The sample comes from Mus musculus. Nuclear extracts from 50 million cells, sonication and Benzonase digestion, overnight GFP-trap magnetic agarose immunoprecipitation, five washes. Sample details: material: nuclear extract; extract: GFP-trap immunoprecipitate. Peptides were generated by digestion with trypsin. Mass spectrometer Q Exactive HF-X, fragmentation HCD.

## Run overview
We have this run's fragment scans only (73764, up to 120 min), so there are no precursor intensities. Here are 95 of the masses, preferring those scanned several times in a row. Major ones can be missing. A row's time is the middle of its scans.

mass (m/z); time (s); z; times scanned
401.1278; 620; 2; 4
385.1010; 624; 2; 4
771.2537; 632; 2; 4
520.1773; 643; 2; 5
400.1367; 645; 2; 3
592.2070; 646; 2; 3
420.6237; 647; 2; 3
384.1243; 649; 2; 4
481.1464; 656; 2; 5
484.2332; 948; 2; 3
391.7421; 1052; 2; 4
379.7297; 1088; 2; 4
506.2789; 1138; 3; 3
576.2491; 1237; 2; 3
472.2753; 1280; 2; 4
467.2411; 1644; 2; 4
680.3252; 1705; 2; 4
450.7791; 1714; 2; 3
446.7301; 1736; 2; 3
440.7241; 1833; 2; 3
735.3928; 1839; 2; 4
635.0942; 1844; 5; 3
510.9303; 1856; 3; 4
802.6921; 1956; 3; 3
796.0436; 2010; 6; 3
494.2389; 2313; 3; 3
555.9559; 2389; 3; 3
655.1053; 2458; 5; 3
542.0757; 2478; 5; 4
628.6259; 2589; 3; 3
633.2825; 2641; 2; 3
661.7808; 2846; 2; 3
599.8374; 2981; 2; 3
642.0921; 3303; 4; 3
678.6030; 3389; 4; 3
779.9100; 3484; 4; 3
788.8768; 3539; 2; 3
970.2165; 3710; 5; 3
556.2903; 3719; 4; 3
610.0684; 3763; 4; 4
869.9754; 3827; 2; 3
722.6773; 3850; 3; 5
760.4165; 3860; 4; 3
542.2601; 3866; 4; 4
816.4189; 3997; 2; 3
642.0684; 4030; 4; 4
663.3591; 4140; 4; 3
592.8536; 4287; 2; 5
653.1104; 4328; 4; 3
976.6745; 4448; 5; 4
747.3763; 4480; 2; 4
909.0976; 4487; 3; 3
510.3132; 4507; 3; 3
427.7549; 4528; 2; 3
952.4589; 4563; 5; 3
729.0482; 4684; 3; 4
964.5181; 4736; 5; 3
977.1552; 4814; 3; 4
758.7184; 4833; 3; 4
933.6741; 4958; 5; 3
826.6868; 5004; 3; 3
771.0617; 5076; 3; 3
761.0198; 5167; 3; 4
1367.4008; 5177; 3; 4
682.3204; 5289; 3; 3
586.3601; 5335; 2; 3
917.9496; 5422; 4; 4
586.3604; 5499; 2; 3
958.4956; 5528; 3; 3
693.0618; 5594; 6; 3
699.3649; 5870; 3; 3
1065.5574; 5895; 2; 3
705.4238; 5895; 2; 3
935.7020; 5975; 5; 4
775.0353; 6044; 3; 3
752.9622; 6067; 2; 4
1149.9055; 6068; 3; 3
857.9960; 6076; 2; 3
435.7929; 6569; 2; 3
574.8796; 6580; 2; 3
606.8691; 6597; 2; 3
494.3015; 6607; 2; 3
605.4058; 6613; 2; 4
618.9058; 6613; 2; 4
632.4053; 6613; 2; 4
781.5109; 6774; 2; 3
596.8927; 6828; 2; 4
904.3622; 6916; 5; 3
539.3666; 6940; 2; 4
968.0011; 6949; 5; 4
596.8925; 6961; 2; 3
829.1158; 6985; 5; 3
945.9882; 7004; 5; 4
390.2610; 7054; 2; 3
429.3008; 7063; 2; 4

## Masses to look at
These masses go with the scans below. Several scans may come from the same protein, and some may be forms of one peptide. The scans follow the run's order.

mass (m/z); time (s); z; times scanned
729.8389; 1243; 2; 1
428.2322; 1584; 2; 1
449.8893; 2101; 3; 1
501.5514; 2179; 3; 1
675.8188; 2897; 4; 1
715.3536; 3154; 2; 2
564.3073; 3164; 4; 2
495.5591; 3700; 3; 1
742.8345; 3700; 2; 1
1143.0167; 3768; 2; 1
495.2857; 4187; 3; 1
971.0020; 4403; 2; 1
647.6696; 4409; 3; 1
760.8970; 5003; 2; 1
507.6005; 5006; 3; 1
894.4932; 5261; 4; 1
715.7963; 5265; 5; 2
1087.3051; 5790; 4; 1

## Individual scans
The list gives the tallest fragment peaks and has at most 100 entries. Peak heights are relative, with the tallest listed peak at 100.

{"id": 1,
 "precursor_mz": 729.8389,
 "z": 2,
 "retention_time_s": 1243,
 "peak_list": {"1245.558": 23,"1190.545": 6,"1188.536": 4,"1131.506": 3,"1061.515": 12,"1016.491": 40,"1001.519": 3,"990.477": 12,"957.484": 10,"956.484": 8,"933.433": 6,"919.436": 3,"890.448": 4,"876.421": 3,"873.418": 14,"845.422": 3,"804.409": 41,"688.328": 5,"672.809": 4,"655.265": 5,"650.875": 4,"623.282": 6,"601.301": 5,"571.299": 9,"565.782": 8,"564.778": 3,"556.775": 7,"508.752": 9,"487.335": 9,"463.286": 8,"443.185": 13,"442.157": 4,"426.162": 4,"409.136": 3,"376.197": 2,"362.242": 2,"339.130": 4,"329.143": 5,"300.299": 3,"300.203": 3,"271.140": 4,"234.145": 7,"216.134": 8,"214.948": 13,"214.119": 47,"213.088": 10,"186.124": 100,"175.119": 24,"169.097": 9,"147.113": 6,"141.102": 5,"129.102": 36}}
Assignment: NVGGDPDPEDTKSK
Conf.: almost certain
Lower-ranked matches: nothing close
Ion assignments: y(1) = 147.113, y(2) = 234.145, y(3) = 362.242, y(4) = 463.286, y(7) = 804.409, y(8) = 919.436, y(9) = 1016.491, y(9)++ = 508.752, y(10) = 1131.506, y(11) = 1188.536, y(12) = 1245.558, y(12)++ = 623.282, y(13)++ = 672.809, b(2) = 214.119, b(3) = 271.140, b(5) = 443.185, b(7) = 655.265, y(1)-H2O = 129.102, y(2)-H2O = 216.134, b(5)-NH3 = 426.162, a(2) = 186.124, DP internal = 213.088, VGGD internal = 329.143

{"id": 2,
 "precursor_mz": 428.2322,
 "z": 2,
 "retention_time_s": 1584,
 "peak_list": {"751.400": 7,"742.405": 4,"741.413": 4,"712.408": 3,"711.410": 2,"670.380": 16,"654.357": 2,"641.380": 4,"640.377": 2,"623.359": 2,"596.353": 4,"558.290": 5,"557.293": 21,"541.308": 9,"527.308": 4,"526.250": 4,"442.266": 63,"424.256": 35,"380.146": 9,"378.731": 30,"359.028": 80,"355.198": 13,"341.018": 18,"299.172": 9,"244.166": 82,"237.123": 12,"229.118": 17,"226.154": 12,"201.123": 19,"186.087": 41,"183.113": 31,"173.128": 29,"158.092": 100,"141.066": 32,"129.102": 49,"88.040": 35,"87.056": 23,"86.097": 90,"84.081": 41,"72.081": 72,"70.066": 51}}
Assignment: NALDPTPK
Conf.: almost certain
Lower-ranked matches: nothing close
Ion assignments: y(2) = 244.166, y(4) = 442.266, y(5) = 557.293, y(6) = 670.380, y(7) = 741.413, b(2) = 186.087, b(3) = 299.172, y(1)-H2O = 129.102, y(2)-H2O = 226.154, y(4)-H2O = 424.256, a(1) = 87.056, a(2) = 158.092, LD-CO internal = 201.123, LD internal = 229.118, Imm-P = 70.066, Imm-K-NH3 = 84.081, Imm-L/I = 86.097, Imm-D = 88.040

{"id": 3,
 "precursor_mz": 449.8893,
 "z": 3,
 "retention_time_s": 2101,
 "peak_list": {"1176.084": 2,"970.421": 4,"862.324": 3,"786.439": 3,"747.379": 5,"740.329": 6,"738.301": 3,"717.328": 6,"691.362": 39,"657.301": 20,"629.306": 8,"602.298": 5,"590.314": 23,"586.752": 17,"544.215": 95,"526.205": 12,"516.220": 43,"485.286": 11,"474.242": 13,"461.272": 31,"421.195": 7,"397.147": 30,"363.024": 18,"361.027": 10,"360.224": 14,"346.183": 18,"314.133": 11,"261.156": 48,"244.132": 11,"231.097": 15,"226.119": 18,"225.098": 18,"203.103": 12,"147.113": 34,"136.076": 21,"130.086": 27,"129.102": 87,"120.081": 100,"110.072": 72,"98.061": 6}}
Assignment: HSDGFLTETVNK
Conf.: almost certain
Lower-ranked matches: nothing close
Ion assignments: y(1) = 147.113, y(2) = 261.156, y(3) = 360.224, y(4) = 461.272, y(5) = 590.314, y(6) = 691.362, y(6)++ = 346.183, b(2) = 225.098, b(4) = 397.147, b(5) = 544.215, b(6) = 657.301, y(1)-H2O = 129.102, y(1)-NH3 = 130.086, y(2)-NH3 = 244.132, y(7)-H2O = 786.439, b(5)-H2O = 526.205, b(9)-H2O = 970.421, a(5) = 516.220, a(6) = 629.306, TE-CO internal = 203.103, TE internal = 231.097, Imm-H = 110.072, Imm-F = 120.081
Probable co-eluting peptide: KVAWFDQQNGR, 3+, precursor 450.23. Ions: y(4) = 474.242, b(4) = 485.286, y(5) = 602.298, y(6) = 717.328, b(6) = 747.379

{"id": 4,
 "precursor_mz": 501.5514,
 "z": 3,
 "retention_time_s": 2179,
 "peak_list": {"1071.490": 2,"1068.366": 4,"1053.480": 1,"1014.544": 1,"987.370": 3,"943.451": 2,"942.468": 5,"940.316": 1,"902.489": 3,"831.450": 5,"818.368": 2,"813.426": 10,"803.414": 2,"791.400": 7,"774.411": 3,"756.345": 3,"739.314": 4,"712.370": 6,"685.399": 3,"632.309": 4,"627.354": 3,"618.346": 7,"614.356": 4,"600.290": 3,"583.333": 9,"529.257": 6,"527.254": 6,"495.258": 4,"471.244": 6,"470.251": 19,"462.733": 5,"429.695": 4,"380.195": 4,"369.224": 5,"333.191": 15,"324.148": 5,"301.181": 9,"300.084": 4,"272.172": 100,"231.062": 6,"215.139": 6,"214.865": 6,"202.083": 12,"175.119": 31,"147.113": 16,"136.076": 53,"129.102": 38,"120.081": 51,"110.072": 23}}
Assignment: SNDDEETEIHWK
Conf.: almost certain
Lower-ranked matches: nothing close
Ion assignments: y(1) = 147.113, y(2) = 333.191, y(3) = 470.251, y(4) = 583.333, y(5) = 712.370, y(6) = 813.426, y(7) = 942.468, b(2) = 202.083, y(1)-H2O = 129.102, y(7)-H2O++ = 462.733, y(8)-H2O++ = 527.254, b(3)-NH3 = 300.084, EIH internal = 380.195, Imm-H = 110.072

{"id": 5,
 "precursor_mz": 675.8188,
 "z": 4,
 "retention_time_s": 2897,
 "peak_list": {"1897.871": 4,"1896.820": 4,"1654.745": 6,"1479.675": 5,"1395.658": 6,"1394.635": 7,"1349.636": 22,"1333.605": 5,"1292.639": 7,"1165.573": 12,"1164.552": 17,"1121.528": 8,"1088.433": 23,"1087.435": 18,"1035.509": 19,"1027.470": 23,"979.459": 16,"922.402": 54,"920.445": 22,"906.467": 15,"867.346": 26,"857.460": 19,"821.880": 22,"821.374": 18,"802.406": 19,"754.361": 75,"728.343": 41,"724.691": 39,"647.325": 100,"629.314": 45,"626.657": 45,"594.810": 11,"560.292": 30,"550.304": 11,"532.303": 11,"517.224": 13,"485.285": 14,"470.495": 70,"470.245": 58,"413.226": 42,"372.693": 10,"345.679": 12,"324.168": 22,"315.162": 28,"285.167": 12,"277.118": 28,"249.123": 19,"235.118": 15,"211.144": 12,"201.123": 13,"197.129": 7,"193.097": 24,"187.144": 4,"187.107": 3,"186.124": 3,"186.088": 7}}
Assignment: RQQFSPLSDYEGQEEELNGSKMK
Conf.: almost certain
Lower-ranked matches: nothing close
Ion assignments: y(5) = 550.304, y(8) = 906.467, y(9) = 1035.509, y(10) = 1164.552, y(12) = 1349.636, y(14)++ = 821.374, y(16)++ = 922.402, y(18)++ = 1027.470, b(2) = 285.167, b(3) = 413.226, b(4) = 560.292, b(5) = 647.325, b(5)++ = 324.168, b(6)++ = 372.693, b(7) = 857.460, b(5)-H2O = 629.314, b(5)-H2O++ = 315.162, b(11)-H2O = 1333.605, GQ internal = 186.088, LS internal = 201.123, PL internal = 211.144, y(14)++ isotope = 821.880

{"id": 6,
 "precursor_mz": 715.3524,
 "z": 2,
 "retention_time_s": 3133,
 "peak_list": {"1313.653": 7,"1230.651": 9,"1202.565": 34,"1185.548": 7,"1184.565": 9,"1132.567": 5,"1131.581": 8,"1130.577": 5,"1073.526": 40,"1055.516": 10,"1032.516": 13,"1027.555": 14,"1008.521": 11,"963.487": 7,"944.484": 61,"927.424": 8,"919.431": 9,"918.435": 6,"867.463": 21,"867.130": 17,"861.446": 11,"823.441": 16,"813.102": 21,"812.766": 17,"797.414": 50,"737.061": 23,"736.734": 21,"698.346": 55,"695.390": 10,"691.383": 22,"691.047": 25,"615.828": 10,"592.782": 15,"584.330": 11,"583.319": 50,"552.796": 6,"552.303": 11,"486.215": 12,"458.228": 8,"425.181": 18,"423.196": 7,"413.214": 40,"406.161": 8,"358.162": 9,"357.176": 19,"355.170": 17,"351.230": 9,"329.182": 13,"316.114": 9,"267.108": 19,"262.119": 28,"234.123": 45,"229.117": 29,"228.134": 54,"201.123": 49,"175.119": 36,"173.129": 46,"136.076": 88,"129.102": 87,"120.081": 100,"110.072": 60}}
Assignment: AGVEEFVDGLHEK
Conf.: almost certain
Lower-ranked matches: nothing close
Ion assignments: y(3) = 413.214, y(5) = 583.319, y(6) = 698.346, y(7) = 797.414, y(8) = 944.484, y(9) = 1073.526, y(10) = 1202.565, b(3) = 228.134, b(4) = 357.176, b(5) = 486.215, y(1)-H2O = 129.102, y(9)-H2O = 1055.516, y(10)-H2O = 1184.565, y(10)-NH3 = 1185.548, y(10)-H2O++ = 592.782, a(4) = 329.182, a(5) = 458.228, VE-CO internal = 201.123, VE internal = 229.117, HE internal = 267.108, VEE internal = 358.162, EEF internal = 406.161, DGLH internal = 423.196, Imm-H = 110.072, Imm-F = 120.081

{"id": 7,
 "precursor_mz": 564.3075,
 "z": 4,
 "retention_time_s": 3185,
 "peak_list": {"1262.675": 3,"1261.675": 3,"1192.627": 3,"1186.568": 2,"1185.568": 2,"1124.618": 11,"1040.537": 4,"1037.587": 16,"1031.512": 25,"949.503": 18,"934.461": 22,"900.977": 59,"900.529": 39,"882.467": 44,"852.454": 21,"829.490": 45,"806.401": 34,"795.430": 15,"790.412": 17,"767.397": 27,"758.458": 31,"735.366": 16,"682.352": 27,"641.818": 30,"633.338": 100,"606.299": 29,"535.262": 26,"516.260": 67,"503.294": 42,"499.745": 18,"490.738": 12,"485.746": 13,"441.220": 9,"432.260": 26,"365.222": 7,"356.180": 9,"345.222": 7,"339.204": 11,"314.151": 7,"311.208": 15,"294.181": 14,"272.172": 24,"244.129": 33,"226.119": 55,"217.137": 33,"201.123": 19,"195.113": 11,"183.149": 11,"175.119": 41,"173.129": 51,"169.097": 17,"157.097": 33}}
Assignment: GVSLPPAVSANHSHAAAALASLGR
Conf.: almost certain
Lower-ranked matches: nothing close
Ion assignments: y(1) = 175.119, y(3) = 345.222, y(4) = 432.260, y(5) = 503.294, y(8) = 758.458, y(9) = 829.490, y(10) = 900.529, y(11) = 1037.587, y(12) = 1124.618, y(13) = 1261.675, y(16)++ = 767.397, y(18)++ = 852.454, y(19)++ = 900.977, y(20)++ = 949.503, y(20)+++ = 633.338, b(2) = 157.097, b(3) = 244.129, b(3)-H2O = 226.119, b(4)-H2O = 339.204, PA internal = 169.097, SL-CO internal = 173.129, PP internal = 195.113, SL internal = 201.123, y(13) isotope = 1262.675

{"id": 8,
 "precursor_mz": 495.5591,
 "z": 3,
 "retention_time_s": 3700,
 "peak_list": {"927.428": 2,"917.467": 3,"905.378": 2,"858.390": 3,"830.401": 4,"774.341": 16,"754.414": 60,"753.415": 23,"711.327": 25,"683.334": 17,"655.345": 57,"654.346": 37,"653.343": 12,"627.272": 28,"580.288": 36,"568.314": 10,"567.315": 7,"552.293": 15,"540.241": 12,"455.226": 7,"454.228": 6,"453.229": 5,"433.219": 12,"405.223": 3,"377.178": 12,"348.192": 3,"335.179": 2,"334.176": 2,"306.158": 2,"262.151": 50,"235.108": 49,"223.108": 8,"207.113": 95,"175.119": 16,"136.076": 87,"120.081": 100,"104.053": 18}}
Assignment: REFFMFSYDSR
Conf.: almost certain
Lower-ranked matches: nothing close
Ion assignments: y(1) = 175.119, y(2) = 262.151, y(3) = 377.178, y(4) = 540.241, y(5) = 627.272, y(6) = 774.341, y(7) = 905.378, b(3) = 433.219, b(4) = 580.288, b(5) = 711.327, b(6) = 858.390, a(3) = 405.223, a(4) = 552.293, a(5) = 683.334, a(6) = 830.401, FS-CO internal = 207.113, FS internal = 235.108, Imm-M = 104.053, Imm-F = 120.081, Imm-Y = 136.076

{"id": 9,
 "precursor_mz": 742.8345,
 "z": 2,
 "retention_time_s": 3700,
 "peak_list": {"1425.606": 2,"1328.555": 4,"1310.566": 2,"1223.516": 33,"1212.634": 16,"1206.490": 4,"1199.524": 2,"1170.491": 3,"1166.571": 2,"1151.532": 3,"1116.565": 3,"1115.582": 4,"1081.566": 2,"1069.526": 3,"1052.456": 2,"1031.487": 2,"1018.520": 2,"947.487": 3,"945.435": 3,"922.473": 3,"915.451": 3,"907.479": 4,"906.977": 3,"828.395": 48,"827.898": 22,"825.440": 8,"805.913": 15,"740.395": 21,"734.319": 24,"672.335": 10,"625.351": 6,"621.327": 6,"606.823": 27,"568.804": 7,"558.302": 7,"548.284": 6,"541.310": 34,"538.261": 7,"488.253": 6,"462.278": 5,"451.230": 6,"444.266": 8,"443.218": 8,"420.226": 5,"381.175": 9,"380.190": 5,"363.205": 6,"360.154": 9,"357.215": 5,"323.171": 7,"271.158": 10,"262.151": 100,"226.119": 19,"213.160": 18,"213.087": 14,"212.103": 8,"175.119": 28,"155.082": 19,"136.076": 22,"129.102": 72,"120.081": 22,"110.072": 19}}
Assignment: REFFMFSYDSR
Conf.: almost certain
Lower-ranked matches: nothing close
Ion assignments: y(1) = 175.119, y(2) = 262.151, y(8) = 1052.456, y(9) = 1199.524, y(10) = 1328.555, b(7) = 945.435, b(9) = 1223.516, b(10) = 1310.566, y(3)-NH3 = 360.154, b(9)-NH3 = 1206.490, p-NH3++ = 734.319, Imm-F = 120.081, Imm-Y = 136.076
Probable co-eluting peptide: KLEEERHTLITEMVALNPDFKPPADYKPPATR, 5+, precursor 742.19. Ions: y(5) = 541.310, b(7) = 922.473, y(10) = 1115.582, y(11) = 1212.634

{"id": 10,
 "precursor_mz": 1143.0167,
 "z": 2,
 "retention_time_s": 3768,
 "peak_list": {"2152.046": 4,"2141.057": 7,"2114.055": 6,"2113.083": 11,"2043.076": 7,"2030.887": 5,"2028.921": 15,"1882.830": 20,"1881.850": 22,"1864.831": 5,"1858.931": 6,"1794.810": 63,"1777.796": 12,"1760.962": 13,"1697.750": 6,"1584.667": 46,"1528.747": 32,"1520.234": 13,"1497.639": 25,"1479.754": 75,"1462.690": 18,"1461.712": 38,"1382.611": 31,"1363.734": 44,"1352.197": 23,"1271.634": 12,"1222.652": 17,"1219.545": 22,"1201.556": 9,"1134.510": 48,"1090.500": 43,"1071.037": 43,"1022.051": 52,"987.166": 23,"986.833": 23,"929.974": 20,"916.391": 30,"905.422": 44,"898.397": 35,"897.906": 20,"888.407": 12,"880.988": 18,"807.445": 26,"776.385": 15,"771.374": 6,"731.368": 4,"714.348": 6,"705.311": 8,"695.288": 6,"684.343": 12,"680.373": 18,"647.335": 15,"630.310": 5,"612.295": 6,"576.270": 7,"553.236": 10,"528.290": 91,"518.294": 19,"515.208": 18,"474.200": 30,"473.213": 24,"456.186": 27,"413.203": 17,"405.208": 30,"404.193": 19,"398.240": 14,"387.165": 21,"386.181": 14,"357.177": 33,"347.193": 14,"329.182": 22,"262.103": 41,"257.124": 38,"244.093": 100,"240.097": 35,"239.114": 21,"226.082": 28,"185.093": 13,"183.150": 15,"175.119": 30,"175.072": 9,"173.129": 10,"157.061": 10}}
Assignment: QQFSPLSDYEGQEEELNGSK
Conf.: almost certain
Lower-ranked matches: nothing close
Ion assignments: y(4) = 405.208, y(5) = 518.294, y(6) = 647.335, y(7) = 776.385, y(8) = 905.422, y(10) = 1090.500, y(11) = 1219.545, y(12) = 1382.611, y(13) = 1497.639, y(14) = 1584.667, y(15) = 1697.750, y(16) = 1794.810, y(16)++ = 897.906, y(17) = 1881.850, y(18) = 2028.921, b(2) = 257.124, b(3) = 404.193, y(6)-NH3 = 630.310, y(16)-NH3 = 1777.796, y(17)-NH3 = 1864.831, b(2)-H2O = 239.114, b(2)-NH3 = 240.097, b(3)-H2O = 386.181, b(3)-NH3 = 387.165, b(4)-H2O = 473.213, b(4)-NH3 = 474.200, b(6)-NH3 = 684.343, b(7)-NH3 = 771.374, p-NH3++ = 1134.510, ELN internal = 357.177, PLSD internal = 413.203, PLSDY internal = 576.270, PLSDYE internal = 705.311

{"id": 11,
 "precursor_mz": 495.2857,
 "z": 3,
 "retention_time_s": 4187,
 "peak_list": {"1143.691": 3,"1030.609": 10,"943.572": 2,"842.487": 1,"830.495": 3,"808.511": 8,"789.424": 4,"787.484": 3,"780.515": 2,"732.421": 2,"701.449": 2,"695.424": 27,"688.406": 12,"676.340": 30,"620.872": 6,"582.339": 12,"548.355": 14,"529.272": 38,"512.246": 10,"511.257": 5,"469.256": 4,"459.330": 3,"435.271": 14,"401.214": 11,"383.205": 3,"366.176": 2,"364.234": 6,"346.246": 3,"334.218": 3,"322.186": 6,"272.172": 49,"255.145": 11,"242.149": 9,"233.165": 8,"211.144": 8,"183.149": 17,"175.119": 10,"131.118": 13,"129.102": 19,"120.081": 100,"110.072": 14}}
Assignment: ILHALFLFQEPR
Conf.: almost certain
Lower-ranked matches: nothing close
Ion assignments: y(1) = 175.119, y(2) = 272.172, y(3) = 401.214, y(4) = 529.272, y(5) = 676.340, y(6) = 789.424, b(3) = 364.234, b(4) = 435.271, b(5) = 548.355, b(6) = 695.424, b(7) = 808.511, y(2)-NH3 = 255.145, y(3)-H2O = 383.205, y(4)-H2O = 511.257, y(4)-NH3 = 512.246, a(7) = 780.515, LHA internal = 322.186, HALF internal = 469.256, Imm-H = 110.072, Imm-F = 120.081
Probable co-eluting peptide: IQPLSLEELLAKK, 3+, precursor 494.64. Ions: b(2) = 242.149, y(3) = 346.246, y(4) = 459.330, y(7) = 830.495, y(9) = 1030.609, y(10) = 1143.691

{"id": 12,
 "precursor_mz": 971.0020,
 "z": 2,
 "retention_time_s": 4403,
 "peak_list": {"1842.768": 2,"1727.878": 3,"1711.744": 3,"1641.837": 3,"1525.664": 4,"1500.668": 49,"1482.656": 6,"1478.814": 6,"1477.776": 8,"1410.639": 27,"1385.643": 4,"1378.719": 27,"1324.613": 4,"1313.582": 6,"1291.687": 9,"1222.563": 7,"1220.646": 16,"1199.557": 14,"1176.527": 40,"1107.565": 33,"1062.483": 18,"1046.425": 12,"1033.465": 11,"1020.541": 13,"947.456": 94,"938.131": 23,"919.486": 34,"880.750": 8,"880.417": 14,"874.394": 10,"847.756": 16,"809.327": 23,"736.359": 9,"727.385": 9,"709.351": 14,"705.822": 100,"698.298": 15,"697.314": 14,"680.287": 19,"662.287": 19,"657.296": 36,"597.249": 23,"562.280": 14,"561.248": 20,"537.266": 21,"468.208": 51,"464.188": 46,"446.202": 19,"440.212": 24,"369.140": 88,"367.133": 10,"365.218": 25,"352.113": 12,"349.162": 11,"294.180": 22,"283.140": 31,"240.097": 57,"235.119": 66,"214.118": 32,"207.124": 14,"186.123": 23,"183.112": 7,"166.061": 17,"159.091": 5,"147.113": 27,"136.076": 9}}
Assignment: NVSYVSAISTPIFSAQEK
Conf.: almost certain
Lower-ranked matches: nothing close
Ion assignments: y(1) = 147.113, y(5) = 562.280, y(6) = 709.351, y(8) = 919.486, y(9) = 1020.541, y(10) = 1107.565, y(11) = 1220.646, y(12) = 1291.687, y(13) = 1378.719, y(14) = 1477.776, y(16) = 1727.878, b(2) = 214.118, b(3)-H2O = 283.140, b(4)-H2O = 446.202, a(2) = 186.123, Imm-Y = 136.076

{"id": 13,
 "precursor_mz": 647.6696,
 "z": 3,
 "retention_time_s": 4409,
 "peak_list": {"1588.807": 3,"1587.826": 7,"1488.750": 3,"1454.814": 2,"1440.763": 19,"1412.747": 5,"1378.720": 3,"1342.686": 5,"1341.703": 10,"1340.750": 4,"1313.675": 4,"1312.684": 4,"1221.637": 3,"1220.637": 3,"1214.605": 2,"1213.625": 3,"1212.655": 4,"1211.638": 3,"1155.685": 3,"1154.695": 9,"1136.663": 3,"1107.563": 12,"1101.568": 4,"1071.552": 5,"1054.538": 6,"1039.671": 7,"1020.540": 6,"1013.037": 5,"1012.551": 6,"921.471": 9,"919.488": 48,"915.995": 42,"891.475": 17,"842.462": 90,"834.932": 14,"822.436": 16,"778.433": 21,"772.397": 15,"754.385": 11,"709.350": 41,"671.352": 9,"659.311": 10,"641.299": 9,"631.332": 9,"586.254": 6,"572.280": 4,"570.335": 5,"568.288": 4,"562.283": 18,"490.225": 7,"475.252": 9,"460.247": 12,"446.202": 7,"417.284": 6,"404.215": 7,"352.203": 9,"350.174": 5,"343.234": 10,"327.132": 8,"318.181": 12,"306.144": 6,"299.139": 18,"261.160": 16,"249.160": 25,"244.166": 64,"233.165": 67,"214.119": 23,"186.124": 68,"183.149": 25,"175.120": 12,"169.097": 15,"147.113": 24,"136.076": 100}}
The same neutral mass as scan 12, at another charge and at about the same time. The peaks in common include that scan's b(2), y(1), y(5), y(6), y(8), y(9), y(10) and y(13).
Assignment: NVSYVSAISTPIFSAQEK
Conf.: almost certain
Lower-ranked matches: nothing close
Ion assignments: y(1) = 147.113, y(3) = 404.215, y(4) = 475.252, y(5) = 562.283, y(6) = 709.350, y(7) = 822.436, y(8) = 919.488, y(8)++ = 460.247, y(9) = 1020.540, y(10) = 1107.563, y(13) = 1378.720, b(2) = 214.119, b(9) = 921.471, b(4)-H2O = 446.202, a(2) = 186.124, FSA internal = 306.144, VSY internal = 350.174, Imm-Y = 136.076

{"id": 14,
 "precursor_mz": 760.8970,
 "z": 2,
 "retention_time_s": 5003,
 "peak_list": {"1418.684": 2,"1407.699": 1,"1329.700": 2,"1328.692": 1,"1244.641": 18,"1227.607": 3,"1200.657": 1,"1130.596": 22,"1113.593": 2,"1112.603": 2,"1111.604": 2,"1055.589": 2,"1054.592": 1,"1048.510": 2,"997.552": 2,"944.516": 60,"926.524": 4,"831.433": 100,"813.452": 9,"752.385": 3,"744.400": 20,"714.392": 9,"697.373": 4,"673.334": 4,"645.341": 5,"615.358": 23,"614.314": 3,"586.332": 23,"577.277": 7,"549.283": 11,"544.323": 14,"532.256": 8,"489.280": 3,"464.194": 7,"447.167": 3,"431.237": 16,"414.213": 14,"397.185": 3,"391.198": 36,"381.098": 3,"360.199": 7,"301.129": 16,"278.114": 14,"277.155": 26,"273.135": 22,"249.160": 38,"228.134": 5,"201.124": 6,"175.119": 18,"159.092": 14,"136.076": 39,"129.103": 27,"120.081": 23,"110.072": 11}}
Assignment: LYNWLSEALANAR
Conf.: almost certain
Lower-ranked matches: nothing close
Ion assignments: y(1) = 175.119, y(3) = 360.199, y(4) = 431.237, y(5) = 544.323, y(6) = 615.358, y(7) = 744.400, y(8) = 831.433, y(9) = 944.516, y(10) = 1130.596, y(11) = 1244.641, y(12) = 1407.699, b(2) = 277.155, b(3) = 391.198, b(4) = 577.277, y(4)-NH3 = 414.213, y(11)-NH3 = 1227.607, y(11)-NH3++ = 614.314, b(5)-NH3 = 673.334, a(2) = 249.160, a(4) = 549.283, p-NH3++ = 752.385, LS internal = 201.124, NW-CO internal = 273.135, YN internal = 278.114, NW internal = 301.129, YNW internal = 464.194, Imm-Y = 136.076, Imm-W = 159.092

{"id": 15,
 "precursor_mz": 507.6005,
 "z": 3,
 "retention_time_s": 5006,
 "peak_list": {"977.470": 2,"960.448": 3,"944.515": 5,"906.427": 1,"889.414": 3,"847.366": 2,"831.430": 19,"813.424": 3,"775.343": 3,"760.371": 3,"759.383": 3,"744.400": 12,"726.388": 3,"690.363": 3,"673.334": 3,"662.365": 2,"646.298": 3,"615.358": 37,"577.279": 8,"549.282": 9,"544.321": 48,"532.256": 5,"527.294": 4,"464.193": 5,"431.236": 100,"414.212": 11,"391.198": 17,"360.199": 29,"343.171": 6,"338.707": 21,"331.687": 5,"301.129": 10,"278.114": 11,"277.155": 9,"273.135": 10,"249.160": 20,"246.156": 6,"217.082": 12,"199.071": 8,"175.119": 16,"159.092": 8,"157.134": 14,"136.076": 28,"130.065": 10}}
The same neutral mass as scan 14, in a different charge state and at about the same time. Recurring here: that scan's y(1), y(3), y(4), y(5), y(6), y(7), y(8) and y(9).
Assignment: LYNWLSEALANAR
Conf.: almost certain
Lower-ranked matches: nothing close
Ion assignments: y(1) = 175.119, y(2) = 246.156, y(3) = 360.199, y(4) = 431.236, y(5) = 544.321, y(6) = 615.358, y(7) = 744.400, y(8) = 831.430, y(9) = 944.515, b(2) = 277.155, b(3) = 391.198, b(4) = 577.279, b(5) = 690.363, b(8) = 977.470, y(3)-NH3 = 343.171, y(4)-NH3 = 414.212, y(5)-NH3 = 527.294, y(7)-H2O = 726.388, y(8)-H2O = 813.424, b(5)-NH3 = 673.334, b(6)-H2O = 759.383, b(6)-NH3 = 760.371, b(7)-NH3 = 889.414, b(8)-NH3 = 960.448, a(2) = 249.160, a(4) = 549.282, a(5) = 662.365, SE-H2O internal = 199.071, SE internal = 217.082, NW-CO internal = 273.135, YN internal = 278.114, NW internal = 301.129, YNW internal = 464.193, Imm-Y = 136.076, Imm-W = 159.092

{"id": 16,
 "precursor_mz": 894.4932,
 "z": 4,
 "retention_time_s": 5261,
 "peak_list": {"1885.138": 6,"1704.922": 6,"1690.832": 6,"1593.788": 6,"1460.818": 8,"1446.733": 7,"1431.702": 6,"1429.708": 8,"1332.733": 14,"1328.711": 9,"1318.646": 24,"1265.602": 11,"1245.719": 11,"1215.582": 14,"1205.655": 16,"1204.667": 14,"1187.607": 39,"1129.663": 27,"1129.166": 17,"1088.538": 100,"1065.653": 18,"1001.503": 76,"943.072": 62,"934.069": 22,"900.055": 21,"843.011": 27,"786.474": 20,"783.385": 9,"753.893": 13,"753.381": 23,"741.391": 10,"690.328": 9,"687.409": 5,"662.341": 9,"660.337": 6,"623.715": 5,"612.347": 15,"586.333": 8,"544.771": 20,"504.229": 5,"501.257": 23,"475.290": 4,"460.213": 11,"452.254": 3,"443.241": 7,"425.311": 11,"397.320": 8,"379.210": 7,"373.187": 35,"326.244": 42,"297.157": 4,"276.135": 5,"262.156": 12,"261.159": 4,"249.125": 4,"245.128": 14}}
Assignment: LVLVKPLGDRGYLFLLSPFQMVSPYEHQTVK
Conf.: highly likely
Lower-ranked matches: nothing close
Ion assignments: y(4) = 475.290, y(5) = 612.347, y(6) = 741.391, y(8) = 1001.503, y(8)++ = 501.257, y(9) = 1088.538, y(9)++ = 544.771, y(10) = 1187.607, y(11) = 1318.646, y(13) = 1593.788, y(14) = 1690.832, b(3) = 326.244, b(4) = 425.311, b(14)++ = 786.474, b(15)++ = 843.011, b(17) = 1885.138, b(17)++ = 943.072, b(20)++ = 1129.166, b(17)-H2O++ = 934.069, a(4) = 397.320, PF internal = 245.128, LF internal = 261.159, FQ internal = 276.135, PFQ internal = 373.187, PFQM internal = 504.229, PFQMVS internal = 690.328, b(20)++ isotope = 1129.663

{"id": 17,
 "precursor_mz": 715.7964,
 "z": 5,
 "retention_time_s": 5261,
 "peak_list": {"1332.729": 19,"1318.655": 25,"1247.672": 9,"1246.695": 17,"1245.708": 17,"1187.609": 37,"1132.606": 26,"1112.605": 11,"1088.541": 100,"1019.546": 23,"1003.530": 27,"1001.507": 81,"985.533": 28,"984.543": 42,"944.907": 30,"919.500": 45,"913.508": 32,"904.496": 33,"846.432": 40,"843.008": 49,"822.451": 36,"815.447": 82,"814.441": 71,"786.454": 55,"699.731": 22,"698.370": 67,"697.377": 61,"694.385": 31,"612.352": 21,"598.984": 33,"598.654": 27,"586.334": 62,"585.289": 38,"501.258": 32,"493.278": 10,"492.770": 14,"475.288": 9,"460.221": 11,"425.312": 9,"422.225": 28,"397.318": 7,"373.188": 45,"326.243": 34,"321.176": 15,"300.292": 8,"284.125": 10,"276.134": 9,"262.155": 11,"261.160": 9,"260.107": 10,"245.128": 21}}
The same neutral mass as scan 16, in a different charge state and at about the same time. Recurring here: scan 16's b(15)++, y(4), y(5), y(8), y(8)++, y(9), y(10) and y(11).
Assignment: LVLVKPLGDRGYLFLLSPFQMVSPYEHQTVK
Conf.: highly likely
Lower-ranked matches: nothing close
Ion assignments: y(4) = 475.288, y(5) = 612.352, y(8) = 1001.507, y(8)++ = 501.258, y(9) = 1088.541, y(10) = 1187.609, y(11) = 1318.655, y(19)++ = 1132.606, b(3) = 326.243, b(4) = 425.312, b(14)++ = 786.454, b(15)++ = 843.008, a(4) = 397.318, PFQ internal = 373.188, SPFQ internal = 460.221

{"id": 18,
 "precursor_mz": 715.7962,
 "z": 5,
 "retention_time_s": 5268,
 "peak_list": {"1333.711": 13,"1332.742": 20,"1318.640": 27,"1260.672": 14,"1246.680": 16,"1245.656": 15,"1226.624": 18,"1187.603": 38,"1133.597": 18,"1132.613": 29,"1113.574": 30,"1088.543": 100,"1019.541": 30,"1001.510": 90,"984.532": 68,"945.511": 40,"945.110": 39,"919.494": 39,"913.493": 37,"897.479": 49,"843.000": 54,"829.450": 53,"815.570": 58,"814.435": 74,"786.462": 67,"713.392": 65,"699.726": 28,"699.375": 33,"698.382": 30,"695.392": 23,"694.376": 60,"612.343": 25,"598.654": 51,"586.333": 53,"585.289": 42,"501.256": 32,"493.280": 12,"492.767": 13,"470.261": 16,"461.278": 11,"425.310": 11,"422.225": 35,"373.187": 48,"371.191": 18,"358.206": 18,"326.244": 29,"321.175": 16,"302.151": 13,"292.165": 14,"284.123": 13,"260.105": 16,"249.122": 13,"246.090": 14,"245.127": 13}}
Same neutral mass as scan 16, at another charge and at about the same time. Shared peaks include that scan's b(14)++, b(15)++, y(5), y(8), y(8)++, y(9), y(10) and y(11).
Assignment: LVLVKPLGDRGYLFLLSPFQMVSPYEHQTVK
Conf.: highly likely
Lower-ranked matches: nothing close
Ion assignments: y(5) = 612.343, y(6)++ = 371.191, y(7)+++ = 302.151, y(8) = 1001.510, y(8)++ = 501.256, y(9) = 1088.543, y(10) = 1187.603, y(11) = 1318.640, y(19)++ = 1132.613, b(3) = 326.244, b(4) = 425.310, b(14)++ = 786.462, b(15)++ = 843.000, b(25)+++ = 945.511, PFQ internal = 373.187

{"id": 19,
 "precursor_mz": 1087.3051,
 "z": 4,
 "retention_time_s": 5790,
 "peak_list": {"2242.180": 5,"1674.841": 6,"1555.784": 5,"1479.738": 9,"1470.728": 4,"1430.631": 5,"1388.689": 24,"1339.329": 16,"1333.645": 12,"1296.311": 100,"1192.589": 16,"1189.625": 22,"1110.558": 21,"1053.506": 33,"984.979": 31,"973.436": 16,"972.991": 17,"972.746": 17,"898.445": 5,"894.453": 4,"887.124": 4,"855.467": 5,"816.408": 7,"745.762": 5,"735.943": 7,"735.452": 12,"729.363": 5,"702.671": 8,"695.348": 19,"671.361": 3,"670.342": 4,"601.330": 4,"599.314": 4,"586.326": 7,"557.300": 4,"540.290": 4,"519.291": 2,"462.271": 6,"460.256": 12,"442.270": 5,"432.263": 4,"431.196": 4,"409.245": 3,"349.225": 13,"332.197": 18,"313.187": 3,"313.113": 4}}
Assignment: ALFQPLTPGSREFEDVLNILHSSYLEPSSVTYFNYRR
Conf.: highly likely
Lower-ranked matches: nothing close
Ion assignments: y(11)++ = 695.348, y(13)++ = 816.408, y(16)++ = 984.979, y(17)++ = 1053.506, y(17)+++ = 702.671, y(30)+++ = 1192.589, y(33)+++ = 1296.311, b(3) = 332.197, b(4) = 460.256, b(16)++ = 894.453, b(21)++ = 1189.625, b(35)+++ = 1339.329, b(14)-H2O = 1555.784, a(4) = 432.263, PLTP internal = 409.245

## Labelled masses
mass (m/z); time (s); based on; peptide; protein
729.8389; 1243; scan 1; NVGGDPDPEDTKSK; Tasor
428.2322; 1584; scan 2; NALDPTPK; Tasor
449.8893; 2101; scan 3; HSDGFLTETVNK; Tasor
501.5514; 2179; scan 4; SNDDEETEIHWK; Tasor
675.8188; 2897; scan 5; RQQFSPLSDYEGQEEELNGSKMK; Tasor
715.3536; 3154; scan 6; AGVEEFVDGLHEK; Tasor
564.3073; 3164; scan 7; GVSLPPAVSANHSHAAAALASLGR; Tasor
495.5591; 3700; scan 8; REFFMFSYDSR; Tasor
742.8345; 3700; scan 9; REFFMFSYDSR; Tasor
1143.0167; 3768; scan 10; QQFSPLSDYEGQEEELNGSK; Tasor
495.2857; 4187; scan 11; ILHALFLFQEPR; Tasor
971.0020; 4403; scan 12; NVSYVSAISTPIFSAQEK; Tasor
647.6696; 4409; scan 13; NVSYVSAISTPIFSAQEK; Tasor
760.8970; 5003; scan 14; LYNWLSEALANAR; Tasor
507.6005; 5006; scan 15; LYNWLSEALANAR; Tasor
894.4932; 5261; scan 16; LVLVKPLGDRGYLFLLSPFQMVSPYEHQTVK; Tasor
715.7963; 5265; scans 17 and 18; LVLVKPLGDRGYLFLLSPFQMVSPYEHQTVK; Tasor
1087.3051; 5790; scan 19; ALFQPLTPGSREFEDVLNILHSSYLEPSSVTYFNYRR; Tasor

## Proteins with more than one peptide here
- Scans 1, 2, 3, 4, 5, 6, 7, 8, 9, 10, 11, 12, 13, 14, 15, 16, 17, 18 and 19: 14 peptides of Protein TASOR (Tasor, Q69ZR9). These scans cover residues 106-142, 262-269, 451-481, 484-495, 566-576, 624-646, 689-702, 764-788, 899-910, 995-1012, 1027-1039 and 1051-1074 of its 1610 residues.